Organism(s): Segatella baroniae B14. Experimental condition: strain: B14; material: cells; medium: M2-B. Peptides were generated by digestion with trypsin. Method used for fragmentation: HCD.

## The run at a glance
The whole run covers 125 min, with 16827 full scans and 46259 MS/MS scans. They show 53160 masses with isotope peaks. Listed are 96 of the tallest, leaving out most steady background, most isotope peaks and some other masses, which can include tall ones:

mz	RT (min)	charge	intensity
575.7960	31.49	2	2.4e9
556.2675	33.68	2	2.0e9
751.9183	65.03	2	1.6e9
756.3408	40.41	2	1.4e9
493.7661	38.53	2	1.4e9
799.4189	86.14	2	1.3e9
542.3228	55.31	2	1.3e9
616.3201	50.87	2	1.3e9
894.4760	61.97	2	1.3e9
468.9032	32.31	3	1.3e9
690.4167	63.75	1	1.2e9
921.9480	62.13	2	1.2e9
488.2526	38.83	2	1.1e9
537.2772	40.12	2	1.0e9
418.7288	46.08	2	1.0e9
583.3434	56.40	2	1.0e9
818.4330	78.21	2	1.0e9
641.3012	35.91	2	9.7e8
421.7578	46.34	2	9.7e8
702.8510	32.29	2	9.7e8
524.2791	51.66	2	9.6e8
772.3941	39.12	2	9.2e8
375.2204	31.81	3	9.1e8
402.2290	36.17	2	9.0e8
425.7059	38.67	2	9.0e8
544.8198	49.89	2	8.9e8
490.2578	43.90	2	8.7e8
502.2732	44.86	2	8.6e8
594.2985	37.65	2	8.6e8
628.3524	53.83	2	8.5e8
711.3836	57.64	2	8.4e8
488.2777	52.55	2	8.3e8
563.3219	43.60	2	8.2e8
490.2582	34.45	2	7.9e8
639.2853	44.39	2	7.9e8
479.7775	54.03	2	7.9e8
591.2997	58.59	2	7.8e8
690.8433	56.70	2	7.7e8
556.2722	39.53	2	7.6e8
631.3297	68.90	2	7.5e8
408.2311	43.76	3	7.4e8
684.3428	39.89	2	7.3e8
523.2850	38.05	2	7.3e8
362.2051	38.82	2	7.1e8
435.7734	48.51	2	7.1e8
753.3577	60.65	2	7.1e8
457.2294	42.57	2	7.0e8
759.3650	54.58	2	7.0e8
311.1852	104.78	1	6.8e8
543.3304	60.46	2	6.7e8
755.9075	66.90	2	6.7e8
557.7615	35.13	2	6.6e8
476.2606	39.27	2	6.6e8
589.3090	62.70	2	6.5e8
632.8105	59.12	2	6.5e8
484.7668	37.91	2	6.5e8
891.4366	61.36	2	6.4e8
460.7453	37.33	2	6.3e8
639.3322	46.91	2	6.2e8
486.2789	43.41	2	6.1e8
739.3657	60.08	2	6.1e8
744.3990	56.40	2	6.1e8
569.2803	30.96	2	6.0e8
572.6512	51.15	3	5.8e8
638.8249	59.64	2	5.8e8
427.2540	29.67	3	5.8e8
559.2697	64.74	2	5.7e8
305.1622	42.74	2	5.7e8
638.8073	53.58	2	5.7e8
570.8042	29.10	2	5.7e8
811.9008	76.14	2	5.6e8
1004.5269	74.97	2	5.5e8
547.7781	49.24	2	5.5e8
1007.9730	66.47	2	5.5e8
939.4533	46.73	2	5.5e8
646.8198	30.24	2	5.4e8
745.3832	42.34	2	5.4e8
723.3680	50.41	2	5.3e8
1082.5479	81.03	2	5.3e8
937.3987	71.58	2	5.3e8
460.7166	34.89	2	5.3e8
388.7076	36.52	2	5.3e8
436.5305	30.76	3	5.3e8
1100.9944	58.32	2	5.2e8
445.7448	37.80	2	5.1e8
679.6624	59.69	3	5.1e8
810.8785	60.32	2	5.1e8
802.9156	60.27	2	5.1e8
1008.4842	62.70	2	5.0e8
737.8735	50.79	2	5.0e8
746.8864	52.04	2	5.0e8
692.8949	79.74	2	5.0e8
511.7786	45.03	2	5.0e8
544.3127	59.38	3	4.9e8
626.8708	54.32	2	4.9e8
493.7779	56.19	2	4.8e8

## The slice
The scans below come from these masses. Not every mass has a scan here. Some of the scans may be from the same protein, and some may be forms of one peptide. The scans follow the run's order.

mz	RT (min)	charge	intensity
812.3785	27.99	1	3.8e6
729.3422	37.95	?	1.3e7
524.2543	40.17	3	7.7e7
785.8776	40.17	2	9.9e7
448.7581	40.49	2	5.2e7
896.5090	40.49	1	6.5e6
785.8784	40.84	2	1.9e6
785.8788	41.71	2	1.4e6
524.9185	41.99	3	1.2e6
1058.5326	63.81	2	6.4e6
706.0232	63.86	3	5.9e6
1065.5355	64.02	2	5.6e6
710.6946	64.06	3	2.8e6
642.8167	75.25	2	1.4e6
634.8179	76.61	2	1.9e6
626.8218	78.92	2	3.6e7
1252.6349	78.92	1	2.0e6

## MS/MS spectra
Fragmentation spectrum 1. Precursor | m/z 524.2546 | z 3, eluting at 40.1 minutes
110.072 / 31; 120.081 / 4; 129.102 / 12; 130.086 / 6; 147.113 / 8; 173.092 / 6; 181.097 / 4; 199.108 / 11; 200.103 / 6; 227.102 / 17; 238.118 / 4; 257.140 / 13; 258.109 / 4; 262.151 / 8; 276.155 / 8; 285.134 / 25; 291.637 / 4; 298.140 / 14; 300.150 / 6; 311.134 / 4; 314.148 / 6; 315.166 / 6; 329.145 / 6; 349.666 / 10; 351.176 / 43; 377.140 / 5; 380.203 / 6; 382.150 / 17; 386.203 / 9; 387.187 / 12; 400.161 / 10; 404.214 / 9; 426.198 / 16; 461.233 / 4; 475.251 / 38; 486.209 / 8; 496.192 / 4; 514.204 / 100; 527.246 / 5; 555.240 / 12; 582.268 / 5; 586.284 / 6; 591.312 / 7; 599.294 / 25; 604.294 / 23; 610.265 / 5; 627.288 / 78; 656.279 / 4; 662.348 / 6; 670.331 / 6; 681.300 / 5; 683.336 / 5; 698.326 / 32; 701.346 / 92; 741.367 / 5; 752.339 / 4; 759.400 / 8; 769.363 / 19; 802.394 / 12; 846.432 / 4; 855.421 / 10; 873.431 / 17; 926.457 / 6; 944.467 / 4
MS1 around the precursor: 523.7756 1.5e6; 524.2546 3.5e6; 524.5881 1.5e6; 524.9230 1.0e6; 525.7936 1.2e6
Peaks accounted for: imm H (110.07); imm F (120.08); y1-H2O (129.10); y1-NH3 (130.09); y1 (147.11); int. AT (173.09); int. TP-H2O (181.10); int. TP (199.11); int. AQ (200.10); int. PE (227.10); a2 (257.14); int. QE (258.11); y2 (276.16); b2 (285.13); int. PEA (298.14); int. EAQ-H2O (311.13); b5²⁺ (314.15); int. EAQ (329.15); b6²⁺ (349.67); y6²⁺ (351.18); b3-H2O (382.15); y3-H2O (386.20); y3-NH3 (387.19); b3 (400.16); y3 (404.21); int. PEAQ (426.20); y4 (475.25); a4 (486.21); b4-H2O (496.19); b4 (514.20); int. PEAQE (555.24); y5-H2O (586.28); a5 (599.29); y5 (604.29); b5-NH3 (610.27); b5 (627.29); a6 (670.33); b6-NH3 (681.30); y6-H2O (683.34); b6 (698.33); y6 (701.35); a7 (741.37); b7-NH3 (752.34); b7 (769.36); y7 (802.39); y8-H2O (855.42); y8 (873.43); y9-H2O (926.46); y9 (944.47)
Leading candidate: HFDNIAATPEAQEK - 99%

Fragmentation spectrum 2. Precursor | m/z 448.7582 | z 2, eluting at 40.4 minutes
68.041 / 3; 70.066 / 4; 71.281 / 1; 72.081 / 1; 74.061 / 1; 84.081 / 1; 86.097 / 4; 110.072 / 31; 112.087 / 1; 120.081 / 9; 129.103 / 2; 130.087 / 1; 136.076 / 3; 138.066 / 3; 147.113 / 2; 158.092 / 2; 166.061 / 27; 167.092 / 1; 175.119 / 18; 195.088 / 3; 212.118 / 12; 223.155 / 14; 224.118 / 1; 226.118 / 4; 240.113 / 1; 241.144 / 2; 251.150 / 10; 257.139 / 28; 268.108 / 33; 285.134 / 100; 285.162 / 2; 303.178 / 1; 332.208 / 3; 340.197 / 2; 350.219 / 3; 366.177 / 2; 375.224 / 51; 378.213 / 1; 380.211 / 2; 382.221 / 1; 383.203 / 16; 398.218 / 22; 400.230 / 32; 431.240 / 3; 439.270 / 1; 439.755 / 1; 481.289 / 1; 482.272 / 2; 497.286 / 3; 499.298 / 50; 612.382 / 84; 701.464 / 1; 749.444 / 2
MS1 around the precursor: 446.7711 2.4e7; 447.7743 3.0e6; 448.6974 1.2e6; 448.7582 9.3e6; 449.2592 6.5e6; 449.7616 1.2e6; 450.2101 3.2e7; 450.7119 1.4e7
Peaks accounted for: imm P (70.07); imm V (72.08); imm L/I (86.10); imm H (110.07); imm R-NH3 (112.09); imm F (120.08); y1-NH3 (158.09); y1 (175.12); int. HI-CO (223.16); int. PQ (226.12); int. HI (251.15); a2 (257.14); b2 (285.13); y2 (303.18); int. HIV (350.22); y6²⁺ (375.22); b3-H2O (380.21); y3-H2O (382.22); y3-NH3 (383.20); b3 (398.22); y3 (400.23); parent-H2O²⁺ (439.76); y4-H2O (481.29); y4-NH3 (482.27); b4 (497.29); y4 (499.30); y5 (612.38); y6 (749.44)
Leading candidate: FHIVPQR - 99%

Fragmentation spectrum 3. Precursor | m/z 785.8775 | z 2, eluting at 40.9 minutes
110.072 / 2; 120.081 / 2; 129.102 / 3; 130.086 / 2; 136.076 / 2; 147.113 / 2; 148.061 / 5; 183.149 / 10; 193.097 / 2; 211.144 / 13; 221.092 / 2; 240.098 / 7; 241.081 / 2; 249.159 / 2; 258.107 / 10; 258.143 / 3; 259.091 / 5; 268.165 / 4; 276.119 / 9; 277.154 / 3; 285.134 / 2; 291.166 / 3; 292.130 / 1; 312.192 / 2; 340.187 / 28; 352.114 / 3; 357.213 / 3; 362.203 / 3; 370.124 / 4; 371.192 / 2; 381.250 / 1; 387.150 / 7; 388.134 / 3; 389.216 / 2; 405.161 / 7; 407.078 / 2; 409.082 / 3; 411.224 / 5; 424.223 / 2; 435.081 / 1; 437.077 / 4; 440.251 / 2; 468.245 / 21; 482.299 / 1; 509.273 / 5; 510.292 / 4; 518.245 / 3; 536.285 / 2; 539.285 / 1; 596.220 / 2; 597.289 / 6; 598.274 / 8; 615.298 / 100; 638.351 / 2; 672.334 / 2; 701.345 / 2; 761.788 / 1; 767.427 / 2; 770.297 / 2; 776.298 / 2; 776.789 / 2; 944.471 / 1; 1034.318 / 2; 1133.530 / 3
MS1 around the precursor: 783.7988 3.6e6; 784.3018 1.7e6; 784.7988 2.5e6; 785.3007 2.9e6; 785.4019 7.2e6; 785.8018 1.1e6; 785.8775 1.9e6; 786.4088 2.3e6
Same neutral mass as scan 1, in a different charge state. Recurring here: scan 1's b2, y1, y6 and y9.
Peaks accounted for: imm H (110.07); imm F (120.08); y1-H2O (129.10); y1-NH3 (130.09); y1 (147.11); y2-H2O (258.14); b2 (285.13); y6 (701.35); y9 (944.47)
Leading candidate: HFDNIAATPEAQEK - 90%

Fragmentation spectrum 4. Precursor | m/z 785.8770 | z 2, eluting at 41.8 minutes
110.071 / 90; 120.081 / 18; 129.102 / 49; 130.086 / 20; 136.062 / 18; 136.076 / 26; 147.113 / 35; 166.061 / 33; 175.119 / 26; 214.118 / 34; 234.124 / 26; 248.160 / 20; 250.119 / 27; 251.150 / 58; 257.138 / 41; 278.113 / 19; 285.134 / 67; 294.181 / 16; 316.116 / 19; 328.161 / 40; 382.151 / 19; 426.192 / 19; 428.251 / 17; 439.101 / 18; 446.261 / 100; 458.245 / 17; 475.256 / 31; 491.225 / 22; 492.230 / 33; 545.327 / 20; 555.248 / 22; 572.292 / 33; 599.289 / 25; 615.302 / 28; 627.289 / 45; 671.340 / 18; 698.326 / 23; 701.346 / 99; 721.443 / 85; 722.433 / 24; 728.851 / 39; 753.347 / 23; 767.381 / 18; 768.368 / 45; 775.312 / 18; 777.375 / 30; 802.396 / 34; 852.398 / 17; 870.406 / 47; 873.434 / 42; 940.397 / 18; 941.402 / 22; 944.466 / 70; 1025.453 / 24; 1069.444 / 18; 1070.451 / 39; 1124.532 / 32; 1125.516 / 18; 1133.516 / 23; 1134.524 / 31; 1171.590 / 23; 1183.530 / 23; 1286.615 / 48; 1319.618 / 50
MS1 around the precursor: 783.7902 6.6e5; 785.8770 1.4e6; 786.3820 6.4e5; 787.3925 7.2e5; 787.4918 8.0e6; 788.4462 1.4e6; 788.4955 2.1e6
Same precursor as scan 3. Recurring here: scan 3's b2, y1, y6 and y9.
Peaks accounted for: imm H (110.07); imm F (120.08); y1-H2O (129.10); y1-NH3 (130.09); y1 (147.11); a2 (257.14); b2 (285.13); b3-H2O (382.15); y4 (475.26); a5 (599.29); b5 (627.29); b6 (698.33); y6 (701.35); parent-NH3²⁺ (777.38); y7 (802.40); b8-H2O (852.40); b8 (870.41); y8 (873.43); y9 (944.47); y11 (1171.59); y12 (1286.62)
Leading candidate: HFDNIAATPEAQEK - 99%

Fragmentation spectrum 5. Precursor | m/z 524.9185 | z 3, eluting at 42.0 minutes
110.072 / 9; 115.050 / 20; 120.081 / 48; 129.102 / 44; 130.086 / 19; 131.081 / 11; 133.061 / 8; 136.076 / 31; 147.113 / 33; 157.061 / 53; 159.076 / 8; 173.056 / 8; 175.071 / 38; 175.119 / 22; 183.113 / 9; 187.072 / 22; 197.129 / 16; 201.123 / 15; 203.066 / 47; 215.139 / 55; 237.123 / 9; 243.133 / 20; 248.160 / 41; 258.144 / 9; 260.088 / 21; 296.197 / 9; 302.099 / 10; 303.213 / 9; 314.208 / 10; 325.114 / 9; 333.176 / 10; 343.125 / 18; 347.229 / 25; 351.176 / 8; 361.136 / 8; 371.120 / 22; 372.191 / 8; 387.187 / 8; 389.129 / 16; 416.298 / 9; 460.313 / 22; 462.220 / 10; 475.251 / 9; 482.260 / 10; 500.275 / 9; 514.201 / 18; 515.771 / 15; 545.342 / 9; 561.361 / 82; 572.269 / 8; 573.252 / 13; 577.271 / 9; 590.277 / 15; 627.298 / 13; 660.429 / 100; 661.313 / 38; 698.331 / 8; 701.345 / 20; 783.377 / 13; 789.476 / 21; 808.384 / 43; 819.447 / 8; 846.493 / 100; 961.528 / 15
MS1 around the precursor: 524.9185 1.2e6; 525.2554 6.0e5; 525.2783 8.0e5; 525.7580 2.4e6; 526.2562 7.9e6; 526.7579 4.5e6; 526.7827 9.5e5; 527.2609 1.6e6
Peaks accounted for: imm H (110.07); imm F (120.08); y1-H2O (129.10); y1-NH3 (130.09); y1 (147.11); y2-H2O (258.14); y6²⁺ (351.18); y3-NH3 (387.19); y4 (475.25); b4 (514.20); b5 (627.30); b6 (698.33); y6 (701.35)
Leading candidate: HFDNIAATPEAQEK with an M+2 precursor - 70%

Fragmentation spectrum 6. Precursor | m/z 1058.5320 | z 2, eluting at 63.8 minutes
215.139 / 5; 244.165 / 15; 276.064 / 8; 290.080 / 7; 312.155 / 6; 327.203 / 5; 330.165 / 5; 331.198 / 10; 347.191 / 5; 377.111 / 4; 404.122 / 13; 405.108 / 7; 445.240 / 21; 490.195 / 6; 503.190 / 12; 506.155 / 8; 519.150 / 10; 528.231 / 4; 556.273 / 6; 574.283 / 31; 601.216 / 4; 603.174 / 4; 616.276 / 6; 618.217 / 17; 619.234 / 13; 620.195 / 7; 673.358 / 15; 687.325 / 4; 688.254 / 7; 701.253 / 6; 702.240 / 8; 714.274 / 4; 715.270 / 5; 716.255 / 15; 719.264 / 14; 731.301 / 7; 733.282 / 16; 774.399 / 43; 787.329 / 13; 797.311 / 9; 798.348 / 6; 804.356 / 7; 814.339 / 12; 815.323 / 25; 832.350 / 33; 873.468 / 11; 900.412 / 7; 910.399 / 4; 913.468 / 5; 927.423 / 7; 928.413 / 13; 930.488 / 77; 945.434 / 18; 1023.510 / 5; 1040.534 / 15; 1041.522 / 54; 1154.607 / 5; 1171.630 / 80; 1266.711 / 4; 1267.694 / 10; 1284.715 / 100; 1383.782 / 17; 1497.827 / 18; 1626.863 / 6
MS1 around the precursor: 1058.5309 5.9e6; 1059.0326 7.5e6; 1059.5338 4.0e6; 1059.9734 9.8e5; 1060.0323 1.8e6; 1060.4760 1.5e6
Peaks accounted for: b2 (215.14); y2 (244.17); int. DC(+57.02) (276.06); int. C(+57.02)E (290.08); b3-H2O (312.16); int. NVL (327.20); b3 (330.17); y3 (331.20); int. TDC(+57.02) (377.11); int. C(+57.02)EN (404.12); int. DC(+57.02)E (405.11); y4 (445.24); b4 (490.20); int. C(+57.02)ENV (503.19); int. TDC(+57.02)E (506.16); int. DC(+57.02)EN (519.15); y5-H2O (556.27); y5 (574.28); b5 (619.23); y6 (673.36); b6-H2O (715.27); b6-NH3 (716.26); b6 (733.28); y7 (774.40); a7 (804.36); b7-H2O (814.34); b7-NH3 (815.32); b7 (832.35); y8 (873.47); y9-NH3 (913.47); b8-H2O (927.42); b8-NH3 (928.41); y9 (930.49); b8 (945.43); y10-H2O (1040.53); y10-NH3 (1041.52); y11-NH3 (1154.61); y11 (1171.63); y12-H2O (1266.71); y12-NH3 (1267.69); y12 (1284.72); y13 (1383.78); y14 (1497.83); y15 (1626.86)
Leading candidate: LTDC(+57.02)ENVLIQGVTVENSPK - 99%

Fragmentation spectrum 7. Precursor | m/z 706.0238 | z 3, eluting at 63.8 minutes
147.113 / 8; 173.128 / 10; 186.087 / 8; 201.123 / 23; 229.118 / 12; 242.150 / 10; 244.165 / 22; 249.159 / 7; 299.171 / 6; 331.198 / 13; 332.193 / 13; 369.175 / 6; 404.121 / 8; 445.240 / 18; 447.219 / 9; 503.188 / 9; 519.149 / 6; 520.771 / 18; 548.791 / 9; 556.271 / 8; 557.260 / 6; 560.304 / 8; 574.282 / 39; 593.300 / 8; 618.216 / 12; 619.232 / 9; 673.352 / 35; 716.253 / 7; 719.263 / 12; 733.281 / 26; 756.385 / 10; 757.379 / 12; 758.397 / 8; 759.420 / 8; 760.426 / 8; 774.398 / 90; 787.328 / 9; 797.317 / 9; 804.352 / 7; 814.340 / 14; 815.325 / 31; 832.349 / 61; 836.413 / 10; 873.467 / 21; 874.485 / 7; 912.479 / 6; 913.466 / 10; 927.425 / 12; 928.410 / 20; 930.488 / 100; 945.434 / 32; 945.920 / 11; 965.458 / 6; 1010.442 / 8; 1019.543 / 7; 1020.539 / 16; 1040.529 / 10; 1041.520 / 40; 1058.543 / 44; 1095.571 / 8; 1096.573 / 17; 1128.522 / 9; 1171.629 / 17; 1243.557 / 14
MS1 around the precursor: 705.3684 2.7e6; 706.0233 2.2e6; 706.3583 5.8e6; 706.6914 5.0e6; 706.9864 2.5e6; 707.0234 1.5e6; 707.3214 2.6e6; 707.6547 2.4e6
The same neutral mass as scan 6, at another charge and at about the same time. Shared peaks include that scan's y3, y4, y5, y6, y7, y8, y9 and y11.
Peaks accounted for: y1 (147.11); int. VT-CO (173.13); int. QG (186.09); int. VT (201.12); int. IQ (242.15); y2 (244.17); int. IQG (299.17); y3 (331.20); int. C(+57.02)EN (404.12); y4 (445.24); int. C(+57.02)ENV (503.19); int. DC(+57.02)EN (519.15); y10-H2O²⁺ (520.77); y5-H2O (556.27); y5-NH3 (557.26); y5 (574.28); y6 (673.35); b6-NH3 (716.25); b6 (733.28); y7-H2O (756.39); y7-NH3 (757.38); y7 (774.40); a7 (804.35); b7-H2O (814.34); b7-NH3 (815.33); b7 (832.35); y8 (873.47); y9-H2O (912.48); y9-NH3 (913.47); b8-H2O (927.43); b8-NH3 (928.41); y9 (930.49); b8 (945.43); y10-NH3 (1041.52); y10 (1058.54); y11 (1171.63)
Leading candidate: LTDC(+57.02)ENVLIQGVTVENSPK - 98%
Another precursor seems to contribute: VEEEFNKDYEEFLDGQK [z=3] - b2 (229.12); y3 (332.19); y4 (447.22); y5 (560.30); y7 (836.41); y8 (965.46); y9 (1128.52)

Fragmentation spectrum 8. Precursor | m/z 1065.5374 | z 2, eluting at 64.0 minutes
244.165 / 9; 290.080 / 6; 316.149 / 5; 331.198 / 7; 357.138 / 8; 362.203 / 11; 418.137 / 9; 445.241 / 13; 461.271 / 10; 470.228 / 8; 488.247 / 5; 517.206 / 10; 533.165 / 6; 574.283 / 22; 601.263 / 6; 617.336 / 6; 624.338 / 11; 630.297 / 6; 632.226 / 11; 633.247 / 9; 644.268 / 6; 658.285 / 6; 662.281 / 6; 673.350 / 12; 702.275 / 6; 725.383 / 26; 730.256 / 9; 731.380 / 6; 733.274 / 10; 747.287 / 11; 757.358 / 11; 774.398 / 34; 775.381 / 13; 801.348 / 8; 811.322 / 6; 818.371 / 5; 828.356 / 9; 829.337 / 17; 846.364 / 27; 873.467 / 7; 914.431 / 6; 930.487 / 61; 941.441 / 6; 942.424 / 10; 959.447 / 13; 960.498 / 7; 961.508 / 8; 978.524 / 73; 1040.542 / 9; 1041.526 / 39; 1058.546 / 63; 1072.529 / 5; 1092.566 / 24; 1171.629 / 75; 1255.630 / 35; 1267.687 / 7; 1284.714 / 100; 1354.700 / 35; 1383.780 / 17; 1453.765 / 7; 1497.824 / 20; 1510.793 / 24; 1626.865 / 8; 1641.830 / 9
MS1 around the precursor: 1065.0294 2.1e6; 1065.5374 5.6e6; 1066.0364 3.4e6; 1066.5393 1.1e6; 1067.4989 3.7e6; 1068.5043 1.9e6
Compared with scan 7, the neutral mass is about 14.01 Da heavier. The peaks in common include that scan's y4, y5, y6, y7, y8, y9, y10 and y11. Moved by the same mass: that scan's b7 to 846.36, b8 to 959.45.
Peaks accounted for: y2 (244.17); int. DC(+71.04) (290.08); y3 (331.20); int. C(+71.04)EN (418.14); y4 (445.24); int. C(+71.04)ENV (517.21); int. DC(+71.04)EN (533.17); y5 (574.28); y6 (673.35); y7 (774.40); a7 (818.37); b7-H2O (828.36); b7-NH3 (829.34); b7 (846.36); y8 (873.47); y9 (930.49); b8-H2O (941.44); b8-NH3 (942.42); b8 (959.45); y10-H2O (1040.54); y10-NH3 (1041.53); y10 (1058.55); b9 (1072.53); y11 (1171.63); y12-NH3 (1267.69); y12 (1284.71); y13 (1383.78); y14 (1497.82); y15 (1626.87)
Leading candidate: LTDC(+71.04)ENVLIQGVTVENSPK - 70%

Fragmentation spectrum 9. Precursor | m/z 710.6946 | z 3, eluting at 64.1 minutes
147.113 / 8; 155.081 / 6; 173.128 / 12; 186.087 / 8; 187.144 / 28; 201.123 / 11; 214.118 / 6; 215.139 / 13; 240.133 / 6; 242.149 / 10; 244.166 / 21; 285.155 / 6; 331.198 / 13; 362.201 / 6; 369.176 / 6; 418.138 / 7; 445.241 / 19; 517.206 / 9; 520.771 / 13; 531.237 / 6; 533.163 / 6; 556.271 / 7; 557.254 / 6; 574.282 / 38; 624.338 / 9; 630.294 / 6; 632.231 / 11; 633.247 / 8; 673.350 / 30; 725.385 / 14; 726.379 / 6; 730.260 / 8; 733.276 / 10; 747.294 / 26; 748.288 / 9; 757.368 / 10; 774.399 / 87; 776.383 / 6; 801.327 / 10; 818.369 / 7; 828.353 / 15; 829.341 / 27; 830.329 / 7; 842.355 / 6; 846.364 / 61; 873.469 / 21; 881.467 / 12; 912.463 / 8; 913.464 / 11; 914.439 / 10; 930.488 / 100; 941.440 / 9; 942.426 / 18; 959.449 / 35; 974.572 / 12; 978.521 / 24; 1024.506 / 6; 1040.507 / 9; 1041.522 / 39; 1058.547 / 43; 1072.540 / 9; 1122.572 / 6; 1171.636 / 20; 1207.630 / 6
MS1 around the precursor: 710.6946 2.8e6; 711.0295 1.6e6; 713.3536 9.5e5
Compared with scan 7, this peptide measures about 14.01 Da heavier. Recurring here: scan 7's y4, y5, y6, y7, y8, y9, y10 and y11. Moved by the same mass: scan 7's b6 to 747.29, b7 to 846.36, b8 to 959.45.
Peaks accounted for: y1 (147.11); int. VT-CO (173.13); int. QG (186.09); a2 (187.14); int. VT (201.12); y4-H2O²⁺ (214.12); b2 (215.14); int. IQ (242.15); y2 (244.17); int. QGV (285.16); y3 (331.20); int. C(+71.04)EN (418.14); y4 (445.24); int. C(+71.04)ENV (517.21); y10-H2O²⁺ (520.77); int. DC(+71.04)EN (533.16); y5-H2O (556.27); y5-NH3 (557.25); y5 (574.28); y6 (673.35); b6 (747.29); y7-NH3 (757.37); y7 (774.40); a7 (818.37); b7-H2O (828.35); b7-NH3 (829.34); b7 (846.36); y8 (873.47); y9-NH3 (913.46); y9 (930.49); b8-H2O (941.44); b8-NH3 (942.43); b8 (959.45); y10-NH3 (1041.52); y10 (1058.55); b9 (1072.54); y11 (1171.64)
Leading candidate: LTDC(+71.04)ENVLIQGVTVENSPK - 70%

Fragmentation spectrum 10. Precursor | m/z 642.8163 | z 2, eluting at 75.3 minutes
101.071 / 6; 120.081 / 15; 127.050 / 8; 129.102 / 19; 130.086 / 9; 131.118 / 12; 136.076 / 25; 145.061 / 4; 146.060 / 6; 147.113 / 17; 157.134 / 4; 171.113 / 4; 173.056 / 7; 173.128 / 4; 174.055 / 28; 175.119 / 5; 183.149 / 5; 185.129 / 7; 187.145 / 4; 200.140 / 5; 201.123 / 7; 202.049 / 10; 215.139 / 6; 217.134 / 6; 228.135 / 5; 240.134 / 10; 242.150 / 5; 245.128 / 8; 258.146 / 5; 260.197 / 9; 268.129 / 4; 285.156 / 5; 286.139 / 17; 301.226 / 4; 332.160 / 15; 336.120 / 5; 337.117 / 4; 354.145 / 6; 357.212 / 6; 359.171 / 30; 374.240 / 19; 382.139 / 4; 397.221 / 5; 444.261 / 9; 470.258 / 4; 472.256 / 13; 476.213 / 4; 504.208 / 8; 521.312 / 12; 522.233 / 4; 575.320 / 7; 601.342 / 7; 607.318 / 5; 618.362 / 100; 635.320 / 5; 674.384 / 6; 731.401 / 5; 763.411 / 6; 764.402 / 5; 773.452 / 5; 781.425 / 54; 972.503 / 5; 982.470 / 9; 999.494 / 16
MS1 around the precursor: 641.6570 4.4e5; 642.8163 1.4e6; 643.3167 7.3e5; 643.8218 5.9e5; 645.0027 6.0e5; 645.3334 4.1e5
Peaks accounted for: imm F (120.08); y1-H2O (129.10); y1-NH3 (130.09); imm Y (136.08); a2 (145.06); y1 (147.11); b2 (173.06); int. NL-CO (200.14); int. PF-CO (217.13); int. NL (228.14); int. PF (245.13); a3 (258.15); y2 (260.20); b3-H2O (268.13); b3 (286.14); int. LW(+31.99) (332.16); int. W(+31.99)Y-CO (354.15); y3-NH3 (357.21); int. PFN (359.17); y3 (374.24); int. W(+31.99)Y (382.14); int. PFNL (472.26); a4 (476.21); b4 (504.21); y4 (521.31); int. YPFN (522.23); y5 (618.36); y6-NH3 (764.40); y6 (781.43); y7-NH3 (982.47); y7 (999.49)
Leading candidate: GDLW(+31.99)YPFNLK - 90%

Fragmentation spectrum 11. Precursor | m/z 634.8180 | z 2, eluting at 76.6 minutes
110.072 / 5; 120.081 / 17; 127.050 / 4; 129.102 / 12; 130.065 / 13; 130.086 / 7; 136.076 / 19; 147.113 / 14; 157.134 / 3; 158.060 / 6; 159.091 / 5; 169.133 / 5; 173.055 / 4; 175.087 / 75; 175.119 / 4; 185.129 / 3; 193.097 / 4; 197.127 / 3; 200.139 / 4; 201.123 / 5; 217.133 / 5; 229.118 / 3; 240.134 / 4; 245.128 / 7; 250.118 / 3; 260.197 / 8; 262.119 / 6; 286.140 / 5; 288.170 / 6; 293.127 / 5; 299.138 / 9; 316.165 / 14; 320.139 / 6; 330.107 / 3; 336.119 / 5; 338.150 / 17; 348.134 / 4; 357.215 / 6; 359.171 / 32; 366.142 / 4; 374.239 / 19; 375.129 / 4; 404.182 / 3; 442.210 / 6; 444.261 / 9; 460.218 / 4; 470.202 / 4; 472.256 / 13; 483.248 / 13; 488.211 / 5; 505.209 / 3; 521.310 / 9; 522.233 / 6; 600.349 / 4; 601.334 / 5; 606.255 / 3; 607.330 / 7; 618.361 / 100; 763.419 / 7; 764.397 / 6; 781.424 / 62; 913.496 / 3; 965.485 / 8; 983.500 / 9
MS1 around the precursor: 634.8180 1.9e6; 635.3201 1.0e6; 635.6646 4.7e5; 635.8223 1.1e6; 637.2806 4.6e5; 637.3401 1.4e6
Compared with scan 10, this peptide measures about 16.00 Da lighter. Recurring here: scan 10's b2, b3, y1, y2, y3, y4, y5 and y6. Moved by the same mass: that scan's b4 to 488.21, y7 to 983.50.
Peaks accounted for: imm F (120.08); y1-H2O (129.10); y1-NH3 (130.09); imm Y (136.08); y1 (147.11); imm W (159.09); b2 (173.06); int. DL-CO (201.12); int. PF-CO (217.13); int. DL (229.12); int. PF (245.13); y2 (260.20); int. FN (262.12); b3 (286.14); int. LW(+15.99)-CO (288.17); int. LW(+15.99) (316.17); y3-NH3 (357.22); int. PFN (359.17); y3 (374.24); a4 (460.22); b4-H2O (470.20); int. PFNL (472.26); b4 (488.21); y4 (521.31); int. YPFN (522.23); y5-NH3 (601.33); y5 (618.36); y6-NH3 (764.40); y6 (781.42); y7 (983.50)
Leading candidate: GDLW(+15.99)YPFNLK - 90%

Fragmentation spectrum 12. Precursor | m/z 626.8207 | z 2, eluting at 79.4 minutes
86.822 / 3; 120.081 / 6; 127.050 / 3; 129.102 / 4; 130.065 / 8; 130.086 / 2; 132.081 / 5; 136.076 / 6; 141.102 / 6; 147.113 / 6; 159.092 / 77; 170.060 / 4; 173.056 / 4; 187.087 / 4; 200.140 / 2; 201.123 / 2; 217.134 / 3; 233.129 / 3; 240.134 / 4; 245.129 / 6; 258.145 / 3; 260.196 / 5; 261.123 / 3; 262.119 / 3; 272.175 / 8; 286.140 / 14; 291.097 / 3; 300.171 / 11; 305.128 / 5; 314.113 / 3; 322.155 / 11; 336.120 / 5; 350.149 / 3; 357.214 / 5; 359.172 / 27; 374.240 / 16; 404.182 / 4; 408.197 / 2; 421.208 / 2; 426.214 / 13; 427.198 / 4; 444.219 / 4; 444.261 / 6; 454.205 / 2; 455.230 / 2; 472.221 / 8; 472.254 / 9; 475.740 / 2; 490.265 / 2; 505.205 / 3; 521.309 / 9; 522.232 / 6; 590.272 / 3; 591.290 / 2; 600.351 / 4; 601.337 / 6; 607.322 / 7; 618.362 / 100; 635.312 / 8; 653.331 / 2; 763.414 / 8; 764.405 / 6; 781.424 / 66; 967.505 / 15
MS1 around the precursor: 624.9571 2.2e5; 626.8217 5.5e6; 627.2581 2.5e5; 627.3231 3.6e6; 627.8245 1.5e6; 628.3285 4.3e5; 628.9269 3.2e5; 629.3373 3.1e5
Relative to scan 11, the neutral mass is about 15.99 Da lighter. The peaks in common include that scan's b2, b3, y1, y2, y3, y4, y5 and y6. Moved by the same mass: scan 11's b4 to 472.22, y7 to 967.51.
Peaks accounted for: imm F (120.08); y1-H2O (129.10); y1-NH3 (130.09); imm Y (136.08); y1 (147.11); imm W (159.09); b2 (173.06); int. PF-CO (217.13); int. YP-CO (233.13); int. PF (245.13); a3 (258.15); y2 (260.20); int. YP (261.12); int. FN (262.12); int. LW-CO (272.18); b3 (286.14); int. LW (300.17); int. WY-CO (322.16); int. WY (350.15); y3-NH3 (357.21); int. PFN (359.17); y3 (374.24); b4-H2O (454.21); b4 (472.22); int. PFNL (472.25); y7-NH3²⁺ (475.74); y4 (521.31); int. YPFN (522.23); y5-NH3 (601.34); y5 (618.36); y6-NH3 (764.41); y6 (781.42); y7 (967.51)
Leading candidate: GDLWYPFNLK - 99%

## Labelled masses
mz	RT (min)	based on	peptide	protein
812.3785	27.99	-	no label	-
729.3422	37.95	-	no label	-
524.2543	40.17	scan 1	HFDNIAATPEAQEK	Exo-poly-alpha-D-galacturonosidase (D8E084)
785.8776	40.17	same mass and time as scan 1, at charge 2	HFDNIAATPEAQEK	Exo-poly-alpha-D-galacturonosidase (D8E084)
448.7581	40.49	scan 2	FHIVPQR	Exo-poly-alpha-D-galacturonosidase (D8E084)
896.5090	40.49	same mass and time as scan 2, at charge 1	FHIVPQR	Exo-poly-alpha-D-galacturonosidase (D8E084)
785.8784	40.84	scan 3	HFDNIAATPEAQEK	Exo-poly-alpha-D-galacturonosidase (D8E084)
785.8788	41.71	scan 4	HFDNIAATPEAQEK	Exo-poly-alpha-D-galacturonosidase (D8E084)
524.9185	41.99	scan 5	HFDNIAATPEAQEK with an M+2 precursor (uncertain)	Exo-poly-alpha-D-galacturonosidase (D8E084), if the peptide is right
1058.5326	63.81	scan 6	LTDC(+57.02)ENVLIQGVTVENSPK	Exo-poly-alpha-D-galacturonosidase (D8E084)
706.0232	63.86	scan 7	LTDC(+57.02)ENVLIQGVTVENSPK	Exo-poly-alpha-D-galacturonosidase (D8E084)
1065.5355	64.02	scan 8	LTDC(+71.04)ENVLIQGVTVENSPK (uncertain)	Exo-poly-alpha-D-galacturonosidase (D8E084), if the peptide is right
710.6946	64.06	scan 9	LTDC(+71.04)ENVLIQGVTVENSPK (uncertain)	Exo-poly-alpha-D-galacturonosidase (D8E084), if the peptide is right
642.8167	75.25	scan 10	GDLW(+31.99)YPFNLK	Exo-poly-alpha-D-galacturonosidase (D8E084)
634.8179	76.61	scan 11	GDLW(+15.99)YPFNLK	Exo-poly-alpha-D-galacturonosidase (D8E084)
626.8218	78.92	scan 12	GDLWYPFNLK	Exo-poly-alpha-D-galacturonosidase (D8E084)
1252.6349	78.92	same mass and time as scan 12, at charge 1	GDLWYPFNLK	Exo-poly-alpha-D-galacturonosidase (D8E084)

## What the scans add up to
- Scans 1, 2, 3, 4, 6, 7, 10, 11 and 12: 4 peptides of Exo-poly-alpha-D-galacturonosidase (PBR_0309, D8E084, Segatella baroniae). These scans cover residues 184-207 and 215-240 of its 466 residues. Scans 5, 8 and 9 may belong here too.